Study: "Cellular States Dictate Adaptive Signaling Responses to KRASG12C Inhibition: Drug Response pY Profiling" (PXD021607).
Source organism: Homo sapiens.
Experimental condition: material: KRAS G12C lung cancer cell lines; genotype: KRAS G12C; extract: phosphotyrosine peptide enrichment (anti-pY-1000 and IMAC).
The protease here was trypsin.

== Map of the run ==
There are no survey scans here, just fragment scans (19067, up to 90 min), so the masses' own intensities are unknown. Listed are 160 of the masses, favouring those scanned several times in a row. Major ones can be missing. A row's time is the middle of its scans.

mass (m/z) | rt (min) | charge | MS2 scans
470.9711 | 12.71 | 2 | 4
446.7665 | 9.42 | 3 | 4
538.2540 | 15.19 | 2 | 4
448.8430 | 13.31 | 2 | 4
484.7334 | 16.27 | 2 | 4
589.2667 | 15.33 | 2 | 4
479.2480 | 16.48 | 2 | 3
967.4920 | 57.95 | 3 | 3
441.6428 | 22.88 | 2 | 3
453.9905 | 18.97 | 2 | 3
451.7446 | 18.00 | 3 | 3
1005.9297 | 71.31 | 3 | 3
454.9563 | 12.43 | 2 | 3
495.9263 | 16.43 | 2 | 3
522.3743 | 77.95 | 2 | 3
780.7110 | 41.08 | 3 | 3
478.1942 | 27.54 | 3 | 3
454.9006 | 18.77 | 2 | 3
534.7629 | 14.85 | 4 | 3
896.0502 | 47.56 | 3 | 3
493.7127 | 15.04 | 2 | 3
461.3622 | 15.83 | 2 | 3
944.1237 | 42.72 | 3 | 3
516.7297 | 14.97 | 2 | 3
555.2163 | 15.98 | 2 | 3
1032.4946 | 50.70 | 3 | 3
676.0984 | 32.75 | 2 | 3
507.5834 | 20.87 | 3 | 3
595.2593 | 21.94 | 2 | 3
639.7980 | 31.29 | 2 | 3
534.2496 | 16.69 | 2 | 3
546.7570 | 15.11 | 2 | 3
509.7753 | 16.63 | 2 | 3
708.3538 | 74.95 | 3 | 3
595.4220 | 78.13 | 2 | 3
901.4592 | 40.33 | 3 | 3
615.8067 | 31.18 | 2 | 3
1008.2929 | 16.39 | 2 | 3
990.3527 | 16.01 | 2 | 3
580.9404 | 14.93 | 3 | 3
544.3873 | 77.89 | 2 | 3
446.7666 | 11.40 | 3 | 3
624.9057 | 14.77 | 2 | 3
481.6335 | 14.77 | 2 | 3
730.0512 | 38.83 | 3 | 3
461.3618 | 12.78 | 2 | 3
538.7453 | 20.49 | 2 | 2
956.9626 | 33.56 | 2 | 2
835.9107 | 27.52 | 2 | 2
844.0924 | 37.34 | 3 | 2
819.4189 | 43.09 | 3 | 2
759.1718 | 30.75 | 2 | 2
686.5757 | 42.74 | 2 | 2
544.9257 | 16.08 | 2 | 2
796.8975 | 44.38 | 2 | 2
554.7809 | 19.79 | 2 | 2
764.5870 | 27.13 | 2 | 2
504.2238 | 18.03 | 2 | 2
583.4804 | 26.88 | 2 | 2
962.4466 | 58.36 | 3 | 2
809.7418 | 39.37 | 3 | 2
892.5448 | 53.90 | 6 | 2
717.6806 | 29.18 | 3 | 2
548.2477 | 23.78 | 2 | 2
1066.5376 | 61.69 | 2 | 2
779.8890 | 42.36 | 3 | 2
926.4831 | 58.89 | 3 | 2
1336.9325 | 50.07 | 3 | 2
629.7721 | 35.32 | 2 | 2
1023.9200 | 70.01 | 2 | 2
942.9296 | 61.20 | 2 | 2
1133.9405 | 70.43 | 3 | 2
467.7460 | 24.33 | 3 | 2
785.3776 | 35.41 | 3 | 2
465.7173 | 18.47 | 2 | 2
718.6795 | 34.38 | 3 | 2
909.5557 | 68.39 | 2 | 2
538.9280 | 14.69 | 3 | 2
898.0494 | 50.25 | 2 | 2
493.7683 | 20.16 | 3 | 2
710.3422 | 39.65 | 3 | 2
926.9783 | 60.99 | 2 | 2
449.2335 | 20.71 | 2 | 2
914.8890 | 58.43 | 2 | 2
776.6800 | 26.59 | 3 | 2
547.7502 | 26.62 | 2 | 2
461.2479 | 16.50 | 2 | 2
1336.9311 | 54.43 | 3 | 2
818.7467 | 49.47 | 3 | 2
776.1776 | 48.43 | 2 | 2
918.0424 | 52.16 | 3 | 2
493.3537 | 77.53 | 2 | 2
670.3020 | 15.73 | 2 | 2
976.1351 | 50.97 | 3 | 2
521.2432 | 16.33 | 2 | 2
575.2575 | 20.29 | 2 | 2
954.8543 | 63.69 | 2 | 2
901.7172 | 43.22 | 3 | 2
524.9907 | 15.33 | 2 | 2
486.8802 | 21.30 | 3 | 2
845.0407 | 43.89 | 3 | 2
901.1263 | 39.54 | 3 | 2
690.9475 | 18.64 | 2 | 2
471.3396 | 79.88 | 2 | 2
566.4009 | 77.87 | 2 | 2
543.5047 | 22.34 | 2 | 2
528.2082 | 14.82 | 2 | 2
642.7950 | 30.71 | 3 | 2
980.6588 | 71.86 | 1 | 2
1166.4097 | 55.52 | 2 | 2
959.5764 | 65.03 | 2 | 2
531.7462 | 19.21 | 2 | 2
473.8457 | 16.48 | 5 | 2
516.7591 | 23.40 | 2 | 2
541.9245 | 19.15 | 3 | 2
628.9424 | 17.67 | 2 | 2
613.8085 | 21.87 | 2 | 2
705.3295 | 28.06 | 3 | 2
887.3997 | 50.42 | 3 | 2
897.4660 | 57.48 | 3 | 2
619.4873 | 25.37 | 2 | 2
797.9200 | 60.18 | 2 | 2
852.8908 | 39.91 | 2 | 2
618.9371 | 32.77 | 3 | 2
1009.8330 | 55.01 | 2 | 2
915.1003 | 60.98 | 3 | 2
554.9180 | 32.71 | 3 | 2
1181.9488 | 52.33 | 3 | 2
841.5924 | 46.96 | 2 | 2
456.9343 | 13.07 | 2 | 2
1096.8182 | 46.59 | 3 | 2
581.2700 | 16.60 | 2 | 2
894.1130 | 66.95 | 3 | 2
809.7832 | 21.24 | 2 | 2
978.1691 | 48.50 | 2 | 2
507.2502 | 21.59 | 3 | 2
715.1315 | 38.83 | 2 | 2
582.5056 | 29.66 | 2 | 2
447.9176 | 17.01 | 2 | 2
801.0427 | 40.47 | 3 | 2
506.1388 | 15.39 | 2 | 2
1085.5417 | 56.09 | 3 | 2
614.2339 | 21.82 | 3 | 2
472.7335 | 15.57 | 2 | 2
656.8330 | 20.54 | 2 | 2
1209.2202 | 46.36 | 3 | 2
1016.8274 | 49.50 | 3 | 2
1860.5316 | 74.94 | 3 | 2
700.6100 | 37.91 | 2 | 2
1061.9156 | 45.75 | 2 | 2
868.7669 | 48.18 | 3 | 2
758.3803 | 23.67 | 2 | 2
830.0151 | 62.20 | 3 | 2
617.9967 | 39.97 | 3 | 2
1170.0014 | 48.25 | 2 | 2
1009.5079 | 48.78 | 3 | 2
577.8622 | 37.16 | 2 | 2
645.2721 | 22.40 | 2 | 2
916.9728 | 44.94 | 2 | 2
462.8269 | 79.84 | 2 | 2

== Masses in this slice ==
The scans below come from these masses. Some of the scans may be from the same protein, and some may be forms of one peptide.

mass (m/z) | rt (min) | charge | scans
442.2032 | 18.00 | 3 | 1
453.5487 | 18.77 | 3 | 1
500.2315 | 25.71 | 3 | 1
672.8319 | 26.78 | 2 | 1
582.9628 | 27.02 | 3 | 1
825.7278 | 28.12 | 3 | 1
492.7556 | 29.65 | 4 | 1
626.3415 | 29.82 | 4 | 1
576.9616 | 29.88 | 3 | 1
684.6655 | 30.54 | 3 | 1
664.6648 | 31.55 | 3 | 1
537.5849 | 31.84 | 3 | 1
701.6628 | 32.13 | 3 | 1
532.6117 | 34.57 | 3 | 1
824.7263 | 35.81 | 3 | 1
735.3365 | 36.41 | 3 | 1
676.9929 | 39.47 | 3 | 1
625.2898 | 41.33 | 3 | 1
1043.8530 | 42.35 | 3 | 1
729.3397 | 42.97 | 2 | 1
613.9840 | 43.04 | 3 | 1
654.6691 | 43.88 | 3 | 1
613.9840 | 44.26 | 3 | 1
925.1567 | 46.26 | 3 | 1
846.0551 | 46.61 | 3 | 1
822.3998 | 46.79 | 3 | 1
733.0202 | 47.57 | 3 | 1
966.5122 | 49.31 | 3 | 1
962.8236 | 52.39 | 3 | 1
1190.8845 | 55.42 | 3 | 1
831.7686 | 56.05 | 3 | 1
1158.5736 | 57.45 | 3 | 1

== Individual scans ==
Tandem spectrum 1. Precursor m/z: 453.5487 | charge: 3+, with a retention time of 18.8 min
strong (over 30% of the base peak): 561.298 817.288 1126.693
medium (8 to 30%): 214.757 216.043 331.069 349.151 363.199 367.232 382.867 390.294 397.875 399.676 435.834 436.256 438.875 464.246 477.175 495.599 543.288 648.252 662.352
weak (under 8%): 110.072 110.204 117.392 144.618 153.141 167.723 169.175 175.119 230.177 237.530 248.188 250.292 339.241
Matches:
#1 (tmt)-HSY(ph)TPTTSR: 0.90
#2 (tmt)-HS(ph)YTPTTSR: 0.05
Interpreted peaks (first sequence): 175.119 -> y(1) +R, 363.199 -> y(3) +TS, 464.246 -> y(4) +T, 561.298 -> y(5) +P, 662.352 -> y(6) +T, 367.232 -> b(1) +(tmt)-H, 349.151 -> b(3)²⁺ +SY(ph), 399.676 -> b(4)²⁺ +T, 543.288 -> y(5)-H2O, 436.256 -> b(2)-H2O, 339.241 -> a(1), 110.072 -> Imm-H, 216.043 -> Imm-Y(ph)

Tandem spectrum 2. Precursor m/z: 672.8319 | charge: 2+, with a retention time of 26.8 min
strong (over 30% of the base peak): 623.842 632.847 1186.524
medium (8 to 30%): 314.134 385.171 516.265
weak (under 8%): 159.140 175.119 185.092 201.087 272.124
Matches:
#1 (ac)-AAEAAGGK(tmt)Y(ph)R: 0.90
Interpreted peaks: 175.119 -> y(1) +R, 516.265 -> y(7)²⁺, 185.092 -> b(2) +(ac)-AA, 314.134 -> b(3) +E, 385.171 -> b(4) +A, 623.842 -> precursor-H3PO4²⁺, 272.124 -> int AEA

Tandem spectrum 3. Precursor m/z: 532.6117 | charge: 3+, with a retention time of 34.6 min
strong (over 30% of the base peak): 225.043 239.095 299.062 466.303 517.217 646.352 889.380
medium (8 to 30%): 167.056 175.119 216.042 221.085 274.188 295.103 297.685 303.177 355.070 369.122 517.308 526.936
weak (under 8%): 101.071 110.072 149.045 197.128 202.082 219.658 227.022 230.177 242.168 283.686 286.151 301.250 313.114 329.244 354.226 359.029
Matches:
#1 (tmt)-VHQLY(ph)ETIQR: 0.99
Interpreted peaks: 175.119 -> y(1) +R, 303.177 -> y(2) +Q, 517.308 -> y(4) +TI, 646.352 -> y(5) +E, 889.380 -> y(6) +Y(ph), 329.244 -> b(1) +(tmt)-V, 466.303 -> b(2) +H, 297.685 -> b(3)²⁺ +Q, 354.226 -> b(4)²⁺ +L, 286.151 -> y(2)-NH3, 526.936 -> precursor-NH3³⁺, 101.071 -> Imm-Q, 110.072 -> Imm-H, 216.042 -> Imm-Y(ph)

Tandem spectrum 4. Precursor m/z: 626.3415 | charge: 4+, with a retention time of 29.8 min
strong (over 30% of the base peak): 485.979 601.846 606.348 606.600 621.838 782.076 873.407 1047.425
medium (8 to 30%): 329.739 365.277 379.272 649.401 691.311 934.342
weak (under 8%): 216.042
Matches:
#1 (tmt)-K(tmt)AVPK(tmt)EDIY(ph)SGGGGGGSR: 0.90
Interpreted peaks: 691.311 -> y(9), 934.342 -> y(10) +Y(ph), 1047.425 -> y(11) +I, 873.407 -> y(15)²⁺, 329.739 -> b(2)²⁺ +(tmt)-K(tmt)A, 379.272 -> b(3)²⁺ +V, 485.979 -> b(7)³⁺, 601.846 -> precursor-H3PO4⁴⁺, 621.838 -> precursor-H2O⁴⁺, 216.042 -> Imm-Y(ph)

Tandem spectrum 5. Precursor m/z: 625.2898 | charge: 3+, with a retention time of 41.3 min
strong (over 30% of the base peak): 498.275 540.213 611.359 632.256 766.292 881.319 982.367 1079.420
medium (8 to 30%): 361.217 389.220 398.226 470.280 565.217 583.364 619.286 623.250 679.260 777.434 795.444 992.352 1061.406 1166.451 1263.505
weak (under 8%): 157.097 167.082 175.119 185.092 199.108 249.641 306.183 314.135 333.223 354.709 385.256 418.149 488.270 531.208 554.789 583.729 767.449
Matches:
#1 (tmt)-MHLPSPTDSNFY(ph)R: 0.99
Interpreted peaks: 175.119 -> y(1) +R, 418.149 -> y(2) +Y(ph), 565.217 -> y(3) +F, 679.260 -> y(4) +N, 766.292 -> y(5) +S, 881.319 -> y(6) +D, 982.367 -> y(7) +T, 1079.420 -> y(8) +P, 540.213 -> y(8)²⁺, 1166.451 -> y(9) +S, 583.729 -> y(9)²⁺, 1263.505 -> y(10) +P, 632.256 -> y(10)²⁺, 498.275 -> b(2) +(tmt)-MH, 249.641 -> b(2)²⁺, 611.359 -> b(3) +L, 306.183 -> b(3)²⁺, 354.709 -> b(4)²⁺ +P, 795.444 -> b(5) +S, 398.226 -> b(5)²⁺, 554.789 -> b(8)²⁺ +PTD, 1061.406 -> y(8)-H2O, 531.208 -> y(8)-H2O²⁺, 623.250 -> y(10)-H2O²⁺, 777.434 -> b(5)-H2O, 389.220 -> b(5)-H2O²⁺, 488.270 -> b(7)-H2O²⁺, 583.364 -> a(3), 767.449 -> a(5), 619.286 -> precursor-H2O³⁺, 157.097 -> int PS-CO, 167.082 -> int PS-H2O, 185.092 -> int PS, 199.108 -> int PT, 314.135 -> int PTD

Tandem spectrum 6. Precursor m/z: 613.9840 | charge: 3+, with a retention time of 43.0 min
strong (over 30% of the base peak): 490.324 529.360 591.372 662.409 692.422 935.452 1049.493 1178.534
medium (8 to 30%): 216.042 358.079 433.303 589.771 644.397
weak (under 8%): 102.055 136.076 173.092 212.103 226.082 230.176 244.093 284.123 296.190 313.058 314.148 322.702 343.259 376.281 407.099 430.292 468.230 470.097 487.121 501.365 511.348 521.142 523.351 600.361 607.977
Matches:
#1 (tmt)-ISVYY(ph)NEATGGK(tmt): 0.98
Interpreted peaks: 376.281 -> y(1) +K(tmt), 433.303 -> y(2) +G, 490.324 -> y(3) +G, 591.372 -> y(4) +T, 296.190 -> y(4)²⁺, 662.409 -> y(5) +A, 343.259 -> b(1) +(tmt)-I, 430.292 -> b(2) +S, 529.360 -> b(3) +V, 692.422 -> b(4) +Y, 935.452 -> b(5) +Y(ph), 1049.493 -> b(6) +N, 1178.534 -> b(7) +E, 644.397 -> y(5)-H2O, 322.702 -> y(5)-H2O²⁺, 511.348 -> b(3)-H2O, 501.365 -> a(3), 607.977 -> precursor-H2O³⁺, 173.092 -> int AT, 244.093 -> int NE, 102.055 -> Imm-E, 136.076 -> Imm-Y, 216.042 -> Imm-Y(ph)

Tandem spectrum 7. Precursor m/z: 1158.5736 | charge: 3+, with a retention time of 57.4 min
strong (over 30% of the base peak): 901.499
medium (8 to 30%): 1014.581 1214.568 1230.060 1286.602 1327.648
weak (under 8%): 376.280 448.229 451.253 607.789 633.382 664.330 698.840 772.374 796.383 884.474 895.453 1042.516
Matches:
#1 (tmt)-EGQHDVFGDIS(ph)FLQGNYELLPGNQEK(tmt) at M+1: 0.65
#2 (tmt)-EGQHDVFGDISFLQGNY(ph)ELLPGNQEK(tmt) at M+1: 0.25
Interpreted peaks (first sequence): 376.280 -> y(1) +K(tmt), 633.382 -> y(3) +QE, 901.499 -> y(6) +PGN, 451.253 -> y(6)²⁺, 1014.581 -> y(7) +L, 796.383 -> b(5), 895.453 -> b(6) +V, 448.229 -> b(6)²⁺, 1042.516 -> b(7) +F, 1214.568 -> b(9) +GD, 607.789 -> b(9)²⁺, 1327.648 -> b(10) +I, 664.330 -> b(10)²⁺, 1230.060 -> b(19)²⁺, 1286.602 -> b(20)²⁺ +L, 884.474 -> y(6)-NH3, 698.840 -> b(11)-H3PO4²⁺, 772.374 -> b(12)-H3PO4²⁺

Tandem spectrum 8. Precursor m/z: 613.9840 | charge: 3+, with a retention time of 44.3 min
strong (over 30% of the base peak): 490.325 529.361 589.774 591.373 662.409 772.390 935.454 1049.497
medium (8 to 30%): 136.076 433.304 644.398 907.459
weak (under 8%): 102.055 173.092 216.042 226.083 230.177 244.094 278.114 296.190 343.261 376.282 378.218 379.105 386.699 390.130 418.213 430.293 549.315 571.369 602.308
Same precursor as scan 6. A modification may sit on another residue here, which would move the fragments between the two sites. The peaks in common include that scan's b(5), b(6), y(1), y(2), y(3), y(4), y(4)²⁺ and y(5).
Matches:
#1 (tmt)-ISVY(ph)YNEATGGK(tmt): 0.99
Interpreted peaks: 376.282 -> y(1) +K(tmt), 433.304 -> y(2) +G, 490.325 -> y(3) +G, 591.373 -> y(4) +T, 296.190 -> y(4)²⁺, 662.409 -> y(5) +A, 343.261 -> b(1) +(tmt)-I, 430.293 -> b(2) +S, 529.361 -> b(3) +V, 772.390 -> b(4) +Y(ph), 935.454 -> b(5) +Y, 1049.497 -> b(6) +N, 644.398 -> y(5)-H2O, 907.459 -> a(5), 173.092 -> int AT, 226.083 -> int NE-H2O, 244.094 -> int NE, 102.055 -> Imm-E, 136.076 -> Imm-Y, 216.042 -> Imm-Y(ph)

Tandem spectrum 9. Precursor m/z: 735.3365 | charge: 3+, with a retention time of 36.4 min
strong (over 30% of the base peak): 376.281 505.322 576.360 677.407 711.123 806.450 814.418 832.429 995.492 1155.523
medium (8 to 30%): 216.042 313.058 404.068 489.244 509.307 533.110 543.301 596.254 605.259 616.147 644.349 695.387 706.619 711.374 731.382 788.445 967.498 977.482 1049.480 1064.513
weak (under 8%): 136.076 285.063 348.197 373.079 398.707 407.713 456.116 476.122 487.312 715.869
Matches:
#1 (tmt)-TPDTSTYC(cam)Y(ph)ETAEK(tmt): 0.99
Interpreted peaks: 376.281 -> y(1) +K(tmt), 505.322 -> y(2) +E, 576.360 -> y(3) +A, 677.407 -> y(4) +T, 806.450 -> y(5) +E, 1049.480 -> y(6) +Y(ph), 605.259 -> y(7)²⁺ +C(cam), 543.301 -> b(3) +(tmt)-TPD, 644.349 -> b(4) +T, 731.382 -> b(5) +S, 832.429 -> b(6) +T, 995.492 -> b(7) +Y, 1155.523 -> b(8) +C(cam), 487.312 -> y(2)-H2O, 788.445 -> y(5)-H2O, 596.254 -> y(7)-H2O²⁺, 814.418 -> b(6)-H2O, 977.482 -> b(7)-H2O, 967.498 -> a(7), 373.079 -> int Y(ph)E, 404.068 -> int C(cam)Y(ph), 533.110 -> int C(cam)Y(ph)E, 136.076 -> Imm-Y, 216.042 -> Imm-Y(ph)

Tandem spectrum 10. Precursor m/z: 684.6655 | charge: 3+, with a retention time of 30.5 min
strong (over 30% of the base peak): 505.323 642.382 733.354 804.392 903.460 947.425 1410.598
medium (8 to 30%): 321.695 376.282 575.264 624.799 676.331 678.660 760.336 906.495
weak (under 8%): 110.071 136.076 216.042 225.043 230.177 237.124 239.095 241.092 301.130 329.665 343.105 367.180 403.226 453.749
Matches:
#1 (tmt)-NC(cam)TAGAVY(ph)TYHEK(tmt): 0.99
Interpreted peaks: 376.282 -> y(1) +K(tmt), 505.323 -> y(2) +E, 642.382 -> y(3) +H, 321.695 -> y(3)²⁺, 403.226 -> y(4)²⁺ +Y, 906.495 -> y(5) +T, 453.749 -> y(5)²⁺, 575.264 -> y(6)²⁺ +Y(ph), 624.799 -> y(7)²⁺ +V, 676.331 -> b(4), 733.354 -> b(5) +G, 804.392 -> b(6) +A, 903.460 -> b(7) +V, 1410.598 -> b(10) +Y(ph)TY, 678.660 -> precursor-H2O³⁺, 301.130 -> int YH, 343.105 -> int VY(ph), 110.071 -> Imm-H, 136.076 -> Imm-Y, 216.042 -> Imm-Y(ph)

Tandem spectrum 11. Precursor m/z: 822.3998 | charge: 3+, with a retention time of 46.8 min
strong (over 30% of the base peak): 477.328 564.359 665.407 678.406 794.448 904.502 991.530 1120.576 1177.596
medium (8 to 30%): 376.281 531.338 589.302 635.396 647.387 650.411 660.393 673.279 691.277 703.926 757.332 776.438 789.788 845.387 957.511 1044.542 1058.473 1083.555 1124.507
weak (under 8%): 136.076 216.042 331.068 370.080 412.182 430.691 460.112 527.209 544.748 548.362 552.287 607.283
Matches:
#1 (tmt)-ITSFPESEGY(ph)SYETSTK(tmt) at M+1: 0.85
Interpreted peaks: 376.281 -> y(1) +K(tmt), 477.328 -> y(2) +T, 564.359 -> y(3) +S, 665.407 -> y(4) +T, 794.448 -> y(5) +E, 957.511 -> y(6) +Y, 1044.542 -> y(7) +S, 531.338 -> b(3) +(tmt)-ITS, 678.406 -> b(4) +F, 904.502 -> b(6) +PE, 991.530 -> b(7) +S, 1120.576 -> b(8) +E, 1177.596 -> b(9) +G, 647.387 -> y(4)-H2O, 776.438 -> y(5)-H2O, 660.393 -> b(4)-H2O, 650.411 -> a(4), 331.068 -> int Y(ph)S, 136.076 -> Imm-Y, 216.042 -> Imm-Y(ph)

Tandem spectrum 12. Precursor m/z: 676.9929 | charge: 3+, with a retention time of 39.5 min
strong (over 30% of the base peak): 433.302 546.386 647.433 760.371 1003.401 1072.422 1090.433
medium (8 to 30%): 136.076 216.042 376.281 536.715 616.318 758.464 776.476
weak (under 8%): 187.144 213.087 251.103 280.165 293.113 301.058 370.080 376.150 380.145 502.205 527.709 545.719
Matches:
#1 (tmt)-SPSDSGY(ph)SYETIGK(tmt): 0.99
Interpreted peaks: 376.281 -> y(1) +K(tmt), 433.302 -> y(2) +G, 546.386 -> y(3) +I, 647.433 -> y(4) +T, 776.476 -> y(5) +E, 616.318 -> b(4), 760.371 -> b(6) +SG, 1003.401 -> b(7) +Y(ph), 1090.433 -> b(8) +S, 758.464 -> y(5)-H2O, 1072.422 -> b(8)-H2O, 251.103 -> int SY, 293.113 -> int YE, 301.058 -> int GY(ph), 380.145 -> int SYE, 136.076 -> Imm-Y, 216.042 -> Imm-Y(ph)

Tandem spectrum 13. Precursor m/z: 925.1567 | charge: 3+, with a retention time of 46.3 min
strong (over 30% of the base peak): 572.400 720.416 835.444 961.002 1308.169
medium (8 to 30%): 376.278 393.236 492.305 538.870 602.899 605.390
Matches:
#1 (tmt)-YVLDDQY(ph)TSSSGAK(tmt)FPVK(tmt) at M+1: 0.35
#2 (tmt)-YVLDDQYTSSS(ph)GAK(tmt)FPVK(tmt) at M+1: 0.15
#3 (tmt)-YVLDDQYTS(ph)SSGAK(tmt)FPVK(tmt) at M+1: 0.15
#4 (tmt)-YVLDDQYTSS(ph)SGAK(tmt)FPVK(tmt) at M+1: 0.15
Interpreted peaks (first sequence): 376.278 -> y(1) +K(tmt), 572.400 -> y(3) +PV, 538.870 -> y(5)²⁺ +K(tmt)F, 602.899 -> y(7)²⁺ +GA, 393.236 -> b(1) +(tmt)-Y, 492.305 -> b(2) +V, 605.390 -> b(3) +L, 720.416 -> b(4) +D, 835.444 -> b(5) +D, 961.002 -> y(13)-NH3²⁺

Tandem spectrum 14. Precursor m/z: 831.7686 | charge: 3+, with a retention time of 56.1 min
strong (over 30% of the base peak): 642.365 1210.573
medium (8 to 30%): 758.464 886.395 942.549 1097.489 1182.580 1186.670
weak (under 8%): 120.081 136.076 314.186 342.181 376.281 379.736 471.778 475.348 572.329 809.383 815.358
Matches:
#1 (tmt)-AGVDY(ph)APNLPPFPSPADVK(tmt): 0.99
Interpreted peaks: 376.281 -> y(1) +K(tmt), 475.348 -> y(2) +V, 758.464 -> y(5) +PAD, 379.736 -> y(5)²⁺, 942.549 -> y(7) +PS, 471.778 -> y(7)²⁺, 1186.670 -> y(9) +PF, 642.365 -> y(10)²⁺ +P, 572.329 -> b(4), 815.358 -> b(5) +Y(ph), 886.395 -> b(6) +A, 1097.489 -> b(8) +PN, 1210.573 -> b(9) +L, 1182.580 -> a(9), 342.181 -> int PPF, 120.081 -> Imm-F, 136.076 -> Imm-Y

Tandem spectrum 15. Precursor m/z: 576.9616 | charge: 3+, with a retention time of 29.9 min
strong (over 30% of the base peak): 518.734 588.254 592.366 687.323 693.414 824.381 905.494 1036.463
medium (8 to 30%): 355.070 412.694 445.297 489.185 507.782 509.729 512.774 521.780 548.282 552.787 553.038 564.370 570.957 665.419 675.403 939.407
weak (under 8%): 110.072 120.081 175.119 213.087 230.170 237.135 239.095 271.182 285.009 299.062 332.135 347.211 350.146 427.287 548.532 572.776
Matches: unknown

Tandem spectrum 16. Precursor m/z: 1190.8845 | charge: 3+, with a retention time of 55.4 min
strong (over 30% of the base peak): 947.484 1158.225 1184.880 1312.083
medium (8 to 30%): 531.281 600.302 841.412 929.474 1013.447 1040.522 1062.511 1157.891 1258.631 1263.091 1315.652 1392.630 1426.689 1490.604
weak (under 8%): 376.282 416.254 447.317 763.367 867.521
Matches:
#1 (tmt)-WDS(ph)YENLSADGEVLHTQGPVDGSLY(ph)AK(tmt) at M+1: 0.80
#2 (tmt)-WDSYENLS(ph)ADGEVLHTQGPVDGSLY(ph)AK(tmt) at M+1: 0.10
#3 (tmt)-WDSY(ph)ENLSADGEVLHTQGPVDGSLY(ph)AK(tmt) at M+1: 0.05
Interpreted peaks (first sequence): 376.282 -> y(1) +K(tmt), 447.317 -> y(2) +A, 947.484 -> y(6), 1062.511 -> y(7) +D, 1258.631 -> y(9) +PV, 1315.652 -> y(10) +G, 841.412 -> y(13)²⁺ +HTQ, 1040.522 -> y(17)²⁺, 416.254 -> b(1) +(tmt)-W, 531.281 -> b(2) +D, 1490.604 -> b(10), 1013.447 -> b(15)²⁺, 1312.083 -> b(21)²⁺, 929.474 -> y(6)-H2O, 1426.689 -> y(11)-NH3, 600.302 -> b(3)-H3PO4, 763.367 -> b(4)-H3PO4, 1392.630 -> b(10)-H3PO4, 1263.091 -> b(21)-H3PO4²⁺, 1157.891 -> precursor-H3PO4³⁺, 1184.880 -> precursor-NH3³⁺, 1158.225 -> precursor-H3PO4³⁺ iso1

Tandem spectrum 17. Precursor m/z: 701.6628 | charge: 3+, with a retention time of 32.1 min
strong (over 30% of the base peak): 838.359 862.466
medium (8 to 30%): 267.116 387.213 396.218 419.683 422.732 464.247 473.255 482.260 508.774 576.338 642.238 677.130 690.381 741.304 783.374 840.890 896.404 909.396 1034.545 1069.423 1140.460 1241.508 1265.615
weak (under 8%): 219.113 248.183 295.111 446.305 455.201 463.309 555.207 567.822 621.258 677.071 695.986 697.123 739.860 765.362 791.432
Matches:
#1 (tmt)-AFQNTATAC(cam)APVSHY(ph)R: 0.99
Interpreted peaks: 555.207 -> y(3) +HY(ph)R, 642.238 -> y(4) +S, 741.304 -> y(5) +V, 838.359 -> y(6) +P, 419.683 -> y(6)²⁺, 909.396 -> y(7) +A, 455.201 -> y(7)²⁺, 1069.423 -> y(8) +C(cam), 1140.460 -> y(9) +A, 1241.508 -> y(10) +T, 621.258 -> y(10)²⁺, 576.338 -> b(3) +(tmt)-AFQ, 690.381 -> b(4) +N, 791.432 -> b(5) +T, 862.466 -> b(6) +A, 1034.545 -> b(8) +TA, 1265.615 -> b(10) +C(cam)A, 695.986 -> precursor-NH3³⁺

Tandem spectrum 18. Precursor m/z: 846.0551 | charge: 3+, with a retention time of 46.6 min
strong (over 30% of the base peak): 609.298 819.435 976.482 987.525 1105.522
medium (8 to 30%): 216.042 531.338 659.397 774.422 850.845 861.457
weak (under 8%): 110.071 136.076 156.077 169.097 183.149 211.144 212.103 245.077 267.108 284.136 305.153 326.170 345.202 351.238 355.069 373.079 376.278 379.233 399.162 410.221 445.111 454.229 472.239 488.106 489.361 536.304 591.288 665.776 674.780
Matches:
#1 (tmt)-STLQDSDEY(ph)SNPAPLPLDQH: 0.95
Interpreted peaks: 156.077 -> y(1) +H, 284.136 -> y(2) +Q, 399.162 -> y(3) +D, 609.298 -> y(5) +PL, 305.153 -> y(5)²⁺, 819.435 -> y(7) +PL, 410.221 -> y(7)²⁺, 987.525 -> y(9) +PA, 531.338 -> b(3) +(tmt)-STL, 659.397 -> b(4) +Q, 774.422 -> b(5) +D, 861.457 -> b(6) +S, 976.482 -> b(7) +D, 1105.522 -> b(8) +E, 267.108 -> y(2)-NH3, 591.288 -> y(5)-H2O, 169.097 -> int PA, 183.149 -> int PL-CO, 211.144 -> int PL, 212.103 -> int NP, 245.077 -> int DE, 326.170 -> int PLD, 355.069 -> int EY(ph)-H2O, 373.079 -> int EY(ph), 379.233 -> int PAPL, 445.111 -> int Y(ph)SN, 454.229 -> int PLDQ, 488.106 -> int DEY(ph), 536.304 -> int PLPLD, 110.071 -> Imm-H, 136.076 -> Imm-Y, 216.042 -> Imm-Y(ph)

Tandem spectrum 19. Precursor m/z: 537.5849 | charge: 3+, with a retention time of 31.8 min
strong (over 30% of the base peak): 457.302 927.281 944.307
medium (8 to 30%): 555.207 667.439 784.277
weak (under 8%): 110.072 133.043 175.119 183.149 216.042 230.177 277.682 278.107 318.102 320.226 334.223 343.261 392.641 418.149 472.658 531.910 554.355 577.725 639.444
Matches:
#1 (tmt)-INPIC(cam)NDHY(ph)R: 0.99
Interpreted peaks: 175.119 -> y(1) +R, 418.149 -> y(2) +Y(ph), 555.207 -> y(3) +H, 278.107 -> y(3)²⁺, 784.277 -> y(5) +ND, 392.641 -> y(5)²⁺, 944.307 -> y(6) +C(cam), 472.658 -> y(6)²⁺, 577.725 -> y(8)²⁺ +PI, 457.302 -> b(2) +(tmt)-IN, 554.355 -> b(3) +P, 667.439 -> b(4) +I, 927.281 -> y(6)-NH3, 639.444 -> a(4), 531.910 -> precursor-NH3³⁺, 110.072 -> Imm-H, 133.043 -> Imm-C(cam), 216.042 -> Imm-Y(ph)

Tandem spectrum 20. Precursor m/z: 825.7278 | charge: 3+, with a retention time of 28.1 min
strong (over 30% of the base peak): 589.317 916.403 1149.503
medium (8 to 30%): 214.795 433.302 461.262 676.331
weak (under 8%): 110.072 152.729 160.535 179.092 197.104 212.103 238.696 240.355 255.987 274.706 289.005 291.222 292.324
Matches:
#1 (tmt)-GSSQPNLSTSHSEQEY(ph)GK(tmt) at M+1: 0.90
Interpreted peaks: 433.302 -> y(2) +GK(tmt), 676.331 -> y(3) +Y(ph), 1149.503 -> y(7), 461.262 -> b(3) +(tmt)-GSS, 589.317 -> b(4) +Q, 916.403 -> y(5)-NH3, 212.103 -> int PN, 110.072 -> Imm-H

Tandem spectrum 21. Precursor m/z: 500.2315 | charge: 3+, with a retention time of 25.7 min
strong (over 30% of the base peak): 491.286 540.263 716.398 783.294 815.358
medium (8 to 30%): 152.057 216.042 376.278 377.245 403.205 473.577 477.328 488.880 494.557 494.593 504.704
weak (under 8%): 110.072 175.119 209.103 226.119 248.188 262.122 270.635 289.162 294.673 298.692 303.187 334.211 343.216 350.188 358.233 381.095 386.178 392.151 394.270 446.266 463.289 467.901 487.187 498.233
Matches:
#1 (tmt)-FNPQY(ph)HNNR: 0.99
Interpreted peaks: 175.119 -> y(1) +R, 289.162 -> y(2) +N, 403.205 -> y(3) +N, 540.263 -> y(4) +H, 270.635 -> y(4)²⁺, 783.294 -> y(5) +Y(ph), 392.151 -> y(5)²⁺, 504.704 -> y(7)²⁺ +PQ, 491.286 -> b(2) +(tmt)-FN, 716.398 -> b(4) +PQ, 386.178 -> y(3)-NH3, 262.122 -> y(4)-NH3²⁺, 463.289 -> a(2), 494.557 -> precursor-NH3³⁺, 226.119 -> int PQ, 381.095 -> int Y(ph)H, 110.072 -> Imm-H, 216.042 -> Imm-Y(ph)

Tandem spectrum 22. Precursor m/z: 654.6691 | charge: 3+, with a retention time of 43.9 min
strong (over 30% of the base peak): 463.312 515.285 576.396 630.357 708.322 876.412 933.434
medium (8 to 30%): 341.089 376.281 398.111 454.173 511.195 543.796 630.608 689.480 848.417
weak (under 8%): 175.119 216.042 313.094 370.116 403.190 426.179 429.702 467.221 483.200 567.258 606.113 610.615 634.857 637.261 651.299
Matches:
#1 (tmt)-SC(cam)SSGPAGPY(ph)LLSK(tmt): 0.99
Interpreted peaks: 376.281 -> y(1) +K(tmt), 463.312 -> y(2) +S, 576.396 -> y(3) +L, 689.480 -> y(4) +L, 515.285 -> y(6)²⁺ +PY(ph), 543.796 -> y(7)²⁺ +G, 651.299 -> b(4), 708.322 -> b(5) +G, 876.412 -> b(7) +PA, 933.434 -> b(8) +G, 848.417 -> a(7), 313.094 -> int PY(ph)-CO, 341.089 -> int PY(ph), 398.111 -> int GPY(ph), 454.173 -> int PY(ph)L, 511.195 -> int GPY(ph)L, 567.258 -> int PY(ph)LL, 216.042 -> Imm-Y(ph)

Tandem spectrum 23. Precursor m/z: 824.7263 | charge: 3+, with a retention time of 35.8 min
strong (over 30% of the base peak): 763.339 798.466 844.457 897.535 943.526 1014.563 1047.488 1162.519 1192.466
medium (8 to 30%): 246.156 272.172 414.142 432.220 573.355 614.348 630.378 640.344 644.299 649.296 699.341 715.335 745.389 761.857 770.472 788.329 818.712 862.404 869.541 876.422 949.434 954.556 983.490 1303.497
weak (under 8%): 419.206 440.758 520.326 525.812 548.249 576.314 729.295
Matches:
#1 (tmt)-QQQMVVAHQY(ph)SFAPDGEAR at M+1: 0.90
Interpreted peaks: 246.156 -> y(2) +AR, 432.220 -> y(4) +GE, 644.299 -> y(6) +PD, 715.335 -> y(7) +A, 862.404 -> y(8) +F, 949.434 -> y(9) +S, 1192.466 -> y(10) +Y(ph), 729.295 -> y(12)²⁺ +HQ, 614.348 -> b(3) +(tmt)-QQQ, 745.389 -> b(4) +M, 844.457 -> b(5) +V, 943.526 -> b(6) +V, 1014.563 -> b(7) +A, 576.314 -> b(8)²⁺ +H, 640.344 -> b(9)²⁺ +Q, 761.857 -> b(10)²⁺ +Y(ph), 1303.497 -> y(11)-NH3, 818.712 -> precursor-NH3³⁺

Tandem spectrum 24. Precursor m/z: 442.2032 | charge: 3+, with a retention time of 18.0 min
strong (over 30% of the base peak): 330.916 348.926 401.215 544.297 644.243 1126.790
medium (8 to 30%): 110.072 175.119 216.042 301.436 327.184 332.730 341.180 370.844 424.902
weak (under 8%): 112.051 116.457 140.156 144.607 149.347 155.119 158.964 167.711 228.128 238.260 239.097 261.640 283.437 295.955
Matches:
#1 (tmt)-EGQHY(ph)PER: 0.90
Interpreted peaks: 175.119 -> y(1) +R, 401.215 -> y(3) +PE, 644.243 -> y(4) +Y(ph), 544.297 -> b(3) +(tmt)-EGQ, 341.180 -> b(4)²⁺ +H, 110.072 -> Imm-H, 216.042 -> Imm-Y(ph)

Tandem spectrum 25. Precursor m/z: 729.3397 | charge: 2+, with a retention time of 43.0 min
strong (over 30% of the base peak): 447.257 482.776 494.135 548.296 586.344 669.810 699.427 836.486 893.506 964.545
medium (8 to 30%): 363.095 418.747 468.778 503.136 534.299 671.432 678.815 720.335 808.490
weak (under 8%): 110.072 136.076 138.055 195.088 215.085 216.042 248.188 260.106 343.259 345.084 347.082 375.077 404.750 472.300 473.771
Matches:
#1 (tmt)-LENLHGAMY(ph)T: 0.99
Interpreted peaks: 363.095 -> y(2) +Y(ph)T, 494.135 -> y(3) +M, 343.259 -> b(1) +(tmt)-L, 472.300 -> b(2) +E, 586.344 -> b(3) +N, 699.427 -> b(4) +L, 836.486 -> b(5) +H, 418.747 -> b(5)²⁺, 893.506 -> b(6) +G, 447.257 -> b(6)²⁺, 964.545 -> b(7) +A, 482.776 -> b(7)²⁺, 548.296 -> b(8)²⁺ +M, 669.810 -> b(9)²⁺ +Y(ph), 345.084 -> y(2)-H2O, 473.771 -> b(7)-H2O²⁺, 671.432 -> a(4), 808.490 -> a(5), 720.335 -> precursor-H2O²⁺, 195.088 -> int HG, 260.106 -> int GAM, 347.082 -> int MY(ph)-CO, 375.077 -> int MY(ph), 503.136 -> int GAMY(ph), 110.072 -> Imm-H, 136.076 -> Imm-Y, 216.042 -> Imm-Y(ph)

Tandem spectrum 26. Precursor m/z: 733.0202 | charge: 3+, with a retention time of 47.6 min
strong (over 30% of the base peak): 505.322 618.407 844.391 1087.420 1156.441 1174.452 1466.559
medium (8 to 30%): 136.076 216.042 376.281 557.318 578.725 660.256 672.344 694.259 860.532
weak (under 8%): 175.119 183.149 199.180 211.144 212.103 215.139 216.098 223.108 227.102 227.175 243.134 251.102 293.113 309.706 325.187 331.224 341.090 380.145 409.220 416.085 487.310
Matches:
#1 (tmt)-TPEDGDY(ph)SYEIIEK(tmt): 0.98
Interpreted peaks: 376.281 -> y(1) +K(tmt), 505.322 -> y(2) +E, 618.407 -> y(3) +I, 309.706 -> y(3)²⁺, 860.532 -> y(5) +EI, 331.224 -> b(1) +(tmt)-T, 557.318 -> b(3) +PE, 672.344 -> b(4) +D, 844.391 -> b(6) +GD, 1087.420 -> b(7) +Y(ph), 1174.452 -> b(8) +S, 1466.559 -> b(10) +YE, 487.310 -> y(2)-H2O, 1156.441 -> b(8)-H2O, 199.180 -> int II-CO, 215.139 -> int EI-CO, 223.108 -> int SY-CO, 227.102 -> int PE, 227.175 -> int II, 243.134 -> int EI, 251.102 -> int SY, 293.113 -> int YE, 380.145 -> int SYE, 416.085 -> int GDY(ph), 136.076 -> Imm-Y, 216.042 -> Imm-Y(ph)

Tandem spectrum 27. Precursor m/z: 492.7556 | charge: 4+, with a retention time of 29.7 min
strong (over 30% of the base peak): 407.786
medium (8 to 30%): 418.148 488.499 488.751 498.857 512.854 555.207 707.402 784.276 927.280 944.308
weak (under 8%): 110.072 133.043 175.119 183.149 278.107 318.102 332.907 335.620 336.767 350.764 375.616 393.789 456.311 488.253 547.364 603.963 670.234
Against scan 19, the neutral mass is about 357.26 Da heavier. Shared peaks include that scan's y(1), y(2), y(3), y(3)²⁺, y(5) and y(6).
Matches:
#1 (tmt)-K(tmt)INPIC(cam)NDHY(ph)R: 0.99
Interpreted peaks: 175.119 -> y(1) +R, 418.148 -> y(2) +Y(ph), 555.207 -> y(3) +H, 278.107 -> y(3)²⁺, 670.234 -> y(4) +D, 335.620 -> y(4)²⁺, 784.276 -> y(5) +N, 944.308 -> y(6) +C(cam), 350.764 -> b(2)²⁺ +(tmt)-K(tmt)I, 407.786 -> b(3)²⁺ +N, 456.311 -> b(4)²⁺ +P, 512.854 -> b(5)²⁺ +I, 707.402 -> b(8)²⁺ +C(cam)ND, 927.280 -> y(6)-NH3, 488.253 -> precursor-H2O⁴⁺, 488.499 -> precursor-NH3⁴⁺, 110.072 -> Imm-H, 133.043 -> Imm-C(cam), 488.751 -> precursor-NH3⁴⁺ iso1

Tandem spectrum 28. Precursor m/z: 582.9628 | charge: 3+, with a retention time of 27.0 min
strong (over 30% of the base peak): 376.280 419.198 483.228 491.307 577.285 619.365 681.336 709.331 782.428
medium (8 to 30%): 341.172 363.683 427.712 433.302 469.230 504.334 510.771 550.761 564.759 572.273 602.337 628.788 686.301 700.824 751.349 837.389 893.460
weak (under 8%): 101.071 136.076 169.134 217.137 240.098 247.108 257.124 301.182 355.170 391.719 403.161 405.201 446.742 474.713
Matches:
#1 (tmt)-VY(ph)HQQYQDK(tmt): 0.99
Interpreted peaks: 376.280 -> y(1) +K(tmt), 491.307 -> y(2) +D, 619.365 -> y(3) +Q, 782.428 -> y(4) +Y, 391.719 -> y(4)²⁺, 572.273 -> b(2) +(tmt)-VY(ph), 709.331 -> b(3) +H, 355.170 -> b(3)²⁺, 837.389 -> b(4) +Q, 419.198 -> b(4)²⁺, 483.228 -> b(5)²⁺ +Q, 564.759 -> b(6)²⁺ +Y, 628.788 -> b(7)²⁺ +Q, 686.301 -> b(8)²⁺ +D, 602.337 -> y(3)-NH3, 301.182 -> y(3)-H2O²⁺, 893.460 -> y(5)-NH3, 446.742 -> y(5)-H2O²⁺, 510.771 -> y(6)-H2O²⁺, 700.824 -> y(8)-H2O²⁺, 474.713 -> b(5)-NH3²⁺, 681.336 -> a(3), 577.285 -> precursor-NH3³⁺, 257.124 -> int QQ, 101.071 -> Imm-Q, 136.076 -> Imm-Y

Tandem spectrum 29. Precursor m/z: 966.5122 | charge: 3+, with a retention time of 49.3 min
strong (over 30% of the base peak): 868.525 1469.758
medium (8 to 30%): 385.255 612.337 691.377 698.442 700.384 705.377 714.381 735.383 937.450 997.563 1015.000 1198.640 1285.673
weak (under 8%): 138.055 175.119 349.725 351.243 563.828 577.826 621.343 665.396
Matches:
#1 (tmt)-NK(tmt)PY(ph)ISWPSSGGSEPSVTVPLR at M+1: 0.85
Interpreted peaks: 175.119 -> y(1) +R, 385.255 -> y(3) +PL, 868.525 -> y(8), 997.563 -> y(9) +E, 1198.640 -> y(12) +GGS, 1285.673 -> y(13) +S, 1469.758 -> y(15) +PS, 735.383 -> y(15)²⁺, 351.243 -> b(2)²⁺ +(tmt)-NK(tmt), 577.826 -> b(5)²⁺ +PY(ph)I, 621.343 -> b(6)²⁺ +S, 714.381 -> b(7)²⁺ +W, 1015.000 -> b(14)²⁺, 612.337 -> b(6)-H2O²⁺, 705.377 -> b(7)-H2O²⁺

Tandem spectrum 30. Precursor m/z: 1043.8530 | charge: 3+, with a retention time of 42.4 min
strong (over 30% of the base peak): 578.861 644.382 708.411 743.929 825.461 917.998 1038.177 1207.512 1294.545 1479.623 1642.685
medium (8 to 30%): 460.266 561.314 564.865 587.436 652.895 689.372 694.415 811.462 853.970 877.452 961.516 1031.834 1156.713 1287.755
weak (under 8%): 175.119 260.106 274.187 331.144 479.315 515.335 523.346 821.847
Matches:
#1 (tmt)-K(tmt)PSVSAQMQAYGQSSY(ph)STQTWVR at M+1: 0.99
Interpreted peaks: 175.119 -> y(1) +R, 274.187 -> y(2) +V, 460.266 -> y(3) +W, 561.314 -> y(4) +T, 689.372 -> y(5) +Q, 877.452 -> y(7) +ST, 1207.512 -> y(9) +SY(ph), 1294.545 -> y(10) +S, 1479.623 -> y(12) +GQ, 1642.685 -> y(13) +Y, 821.847 -> y(13)²⁺, 587.436 -> b(1) +(tmt)-K(tmt), 479.315 -> b(5)²⁺, 1156.713 -> b(7) +AQ, 578.861 -> b(7)²⁺, 1287.755 -> b(8) +M, 644.382 -> b(8)²⁺, 708.411 -> b(9)²⁺ +Q, 743.929 -> b(10)²⁺ +A, 825.461 -> b(11)²⁺ +Y, 853.970 -> b(12)²⁺ +G, 917.998 -> b(13)²⁺ +Q, 961.516 -> b(14)²⁺ +S, 260.106 -> int QM, 331.144 -> int AQM

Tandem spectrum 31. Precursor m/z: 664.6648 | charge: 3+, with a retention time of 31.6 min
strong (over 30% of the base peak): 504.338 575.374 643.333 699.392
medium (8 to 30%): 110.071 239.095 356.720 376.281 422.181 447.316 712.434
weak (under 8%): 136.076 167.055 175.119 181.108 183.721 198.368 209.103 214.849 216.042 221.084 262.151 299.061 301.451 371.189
Matches:
#1 (tmt)-LM(ox)TGDTY(ph)TAHAGAK(tmt) at M+1: 0.45
#2 (tmt)-LM(ox)T(ph)GDTYTAHAGAK(tmt) at M+1: 0.20
#3 (tmt)-LM(ox)TGDT(ph)YTAHAGAK(tmt) at M+1: 0.20
Interpreted peaks (first sequence): 376.281 -> y(1) +K(tmt), 447.316 -> y(2) +A, 504.338 -> y(3) +G, 575.374 -> y(4) +A, 712.434 -> y(5) +H, 356.720 -> y(5)²⁺, 699.392 -> b(5)-CH4SO, 181.108 -> int AH-CO, 209.103 -> int AH, 110.071 -> Imm-H, 136.076 -> Imm-Y, 216.042 -> Imm-Y(ph)

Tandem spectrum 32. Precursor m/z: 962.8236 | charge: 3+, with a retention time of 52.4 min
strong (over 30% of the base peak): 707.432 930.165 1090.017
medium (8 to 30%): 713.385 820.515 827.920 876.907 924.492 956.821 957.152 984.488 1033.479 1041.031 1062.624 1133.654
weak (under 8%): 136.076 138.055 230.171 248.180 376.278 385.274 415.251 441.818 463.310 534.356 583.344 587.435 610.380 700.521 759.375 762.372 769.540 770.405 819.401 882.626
Matches:
#1 (tmt)-K(tmt)LS(ph)LGQY(ph)DNDAGGQLPFSK(tmt) at M+1: 0.99
Interpreted peaks: 376.278 -> y(1) +K(tmt), 463.310 -> y(2) +S, 610.380 -> y(3) +F, 707.432 -> y(4) +P, 820.515 -> y(5) +L, 1062.624 -> y(8) +GGQ, 1133.654 -> y(9) +A, 587.435 -> b(1) +(tmt)-K(tmt), 700.521 -> b(2) +L, 583.344 -> b(6)²⁺, 762.372 -> b(8)²⁺ +Y(ph)D, 819.401 -> b(9)²⁺ +N, 876.907 -> b(10)²⁺ +D, 1033.479 -> b(14)²⁺, 1090.017 -> b(15)²⁺ +L, 769.540 -> b(3)-H3PO4, 385.274 -> b(3)-H3PO4²⁺, 882.626 -> b(4)-H3PO4, 441.818 -> b(4)-H3PO4²⁺, 534.356 -> b(6)-H3PO4²⁺, 713.385 -> b(8)-H3PO4²⁺, 770.405 -> b(9)-H3PO4²⁺, 827.920 -> b(10)-H3PO4²⁺, 984.488 -> b(14)-H3PO4²⁺, 1041.031 -> b(15)-H3PO4²⁺, 956.821 -> precursor-NH3³⁺, 136.076 -> Imm-Y, 230.171 -> whole tag, 957.152 -> precursor-NH3³⁺ iso1

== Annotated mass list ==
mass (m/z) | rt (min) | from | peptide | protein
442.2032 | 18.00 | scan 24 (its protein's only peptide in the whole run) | (tmt)-EGQHY(ph)PER | SAFB (rests on one peptide)
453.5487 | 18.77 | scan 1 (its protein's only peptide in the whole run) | (tmt)-HSY(ph)TPTTSR (site uncertain) | ABLIM1 (rests on one peptide)
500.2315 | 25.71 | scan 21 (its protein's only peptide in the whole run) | (tmt)-FNPQY(ph)HNNR | SPATS2L (rests on one peptide)
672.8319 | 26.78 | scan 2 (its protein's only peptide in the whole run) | (ac)-AAEAAGGK(tmt)Y(ph)R | EXOC4 (rests on one peptide)
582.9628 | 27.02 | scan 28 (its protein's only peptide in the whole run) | (tmt)-VY(ph)HQQYQDK(tmt) | PIK3R2 (rests on one peptide)
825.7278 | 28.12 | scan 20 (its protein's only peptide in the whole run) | (tmt)-GSSQPNLSTSHSEQEY(ph)GK(tmt) at M+1 | EPN2 (rests on one peptide)
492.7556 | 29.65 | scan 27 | (tmt)-K(tmt)INPIC(cam)NDHY(ph)R | PBK
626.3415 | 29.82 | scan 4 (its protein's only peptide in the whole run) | (tmt)-K(tmt)AVPK(tmt)EDIY(ph)SGGGGGGSR | HNRNPA0 (rests on one peptide)
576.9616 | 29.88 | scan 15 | unknown | -
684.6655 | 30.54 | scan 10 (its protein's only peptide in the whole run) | (tmt)-NC(cam)TAGAVY(ph)TYHEK(tmt) | NOSIP (rests on one peptide)
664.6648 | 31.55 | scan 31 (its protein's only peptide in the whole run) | (tmt)-LM(ox)TGDTY(ph)TAHAGAK(tmt) at M+1 (site uncertain) | ABL1 (or a close relative) (rests on one peptide)
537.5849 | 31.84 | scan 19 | (tmt)-INPIC(cam)NDHY(ph)R | PBK
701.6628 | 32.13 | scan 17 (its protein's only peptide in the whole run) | (tmt)-AFQNTATAC(cam)APVSHY(ph)R | PHAX (rests on one peptide)
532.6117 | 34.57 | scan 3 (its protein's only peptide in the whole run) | (tmt)-VHQLY(ph)ETIQR | DCTN2 (rests on one peptide)
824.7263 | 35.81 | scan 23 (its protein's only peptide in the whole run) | (tmt)-QQQMVVAHQY(ph)SFAPDGEAR at M+1 | TNS3 (rests on one peptide)
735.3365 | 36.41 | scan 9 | (tmt)-TPDTSTYC(cam)Y(ph)ETAEK(tmt) | MAP1B
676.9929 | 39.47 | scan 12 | (tmt)-SPSDSGY(ph)SYETIGK(tmt) | MAP1B
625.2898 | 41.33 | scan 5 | (tmt)-MHLPSPTDSNFY(ph)R | EGFR
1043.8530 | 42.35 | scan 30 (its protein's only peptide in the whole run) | (tmt)-K(tmt)PSVSAQMQAYGQSSY(ph)STQTWVR at M+1 | TNS3 (rests on one peptide)
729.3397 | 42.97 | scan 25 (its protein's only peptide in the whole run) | (tmt)-LENLHGAMY(ph)T | RNF181 (rests on one peptide)
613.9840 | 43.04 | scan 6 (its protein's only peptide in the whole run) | (tmt)-ISVYY(ph)NEATGGK(tmt) | TUBB (rests on one peptide)
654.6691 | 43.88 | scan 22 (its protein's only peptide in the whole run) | (tmt)-SC(cam)SSGPAGPY(ph)LLSK(tmt) | PLEKHN1 (rests on one peptide)
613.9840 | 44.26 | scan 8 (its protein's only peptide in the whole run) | (tmt)-ISVY(ph)YNEATGGK(tmt) | TUBB (rests on one peptide)
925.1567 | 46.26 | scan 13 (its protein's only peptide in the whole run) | (tmt)-YVLDDQY(ph)TSSSGAK(tmt)FPVK(tmt) at M+1 (site uncertain) | TEC (rests on one peptide)
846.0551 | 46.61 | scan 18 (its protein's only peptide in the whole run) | (tmt)-STLQDSDEY(ph)SNPAPLPLDQH | LPXN (rests on one peptide)
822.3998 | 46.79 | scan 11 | (tmt)-ITSFPESEGY(ph)SYETSTK(tmt) at M+1 | MAP1B
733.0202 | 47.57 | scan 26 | (tmt)-TPEDGDY(ph)SYEIIEK(tmt) | MAP1B
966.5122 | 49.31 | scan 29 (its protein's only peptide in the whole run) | (tmt)-NK(tmt)PY(ph)ISWPSSGGSEPSVTVPLR at M+1 | CDC42BPB (rests on one peptide)
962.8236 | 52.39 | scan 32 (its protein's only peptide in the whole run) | (tmt)-K(tmt)LS(ph)LGQY(ph)DNDAGGQLPFSK(tmt) at M+1 | TNS3 (rests on one peptide)
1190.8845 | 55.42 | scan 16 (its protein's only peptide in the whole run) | (tmt)-WDS(ph)YENLSADGEVLHTQGPVDGSLY(ph)AK(tmt) at M+1 (site uncertain) | TNS3 (rests on one peptide)
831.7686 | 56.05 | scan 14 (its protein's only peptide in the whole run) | (tmt)-AGVDY(ph)APNLPPFPSPADVK(tmt) | TNS3 (rests on one peptide)
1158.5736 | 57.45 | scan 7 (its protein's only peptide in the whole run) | (tmt)-EGQHDVFGDIS(ph)FLQGNYELLPGNQEK(tmt) at M+1 (site uncertain) | CDC42EP3 (rests on one peptide)

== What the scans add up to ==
- Scans 9, 11, 12 and 26: 4 peptides of Microtubule-associated protein 1B (MAP1B, P46821). These scans cover residues 1915-1928, 1932-1945, 2014-2030 and 2034-2047 of its 2468 residues.
- Scans 14, 16, 23, 30 and 32: 5 peptides of Tensin-3 (TNS3, Q68CZ2). These scans cover residues 330-356, 569-610, 774-792 and 798-816 of its 1445 residues.
- Scans 19 and 27: 2 peptides of Lymphokine-activated killer T-cell-originated protein kinase (PBK, Q96KB5). These scans cover residues 65-75 of its 322 residues.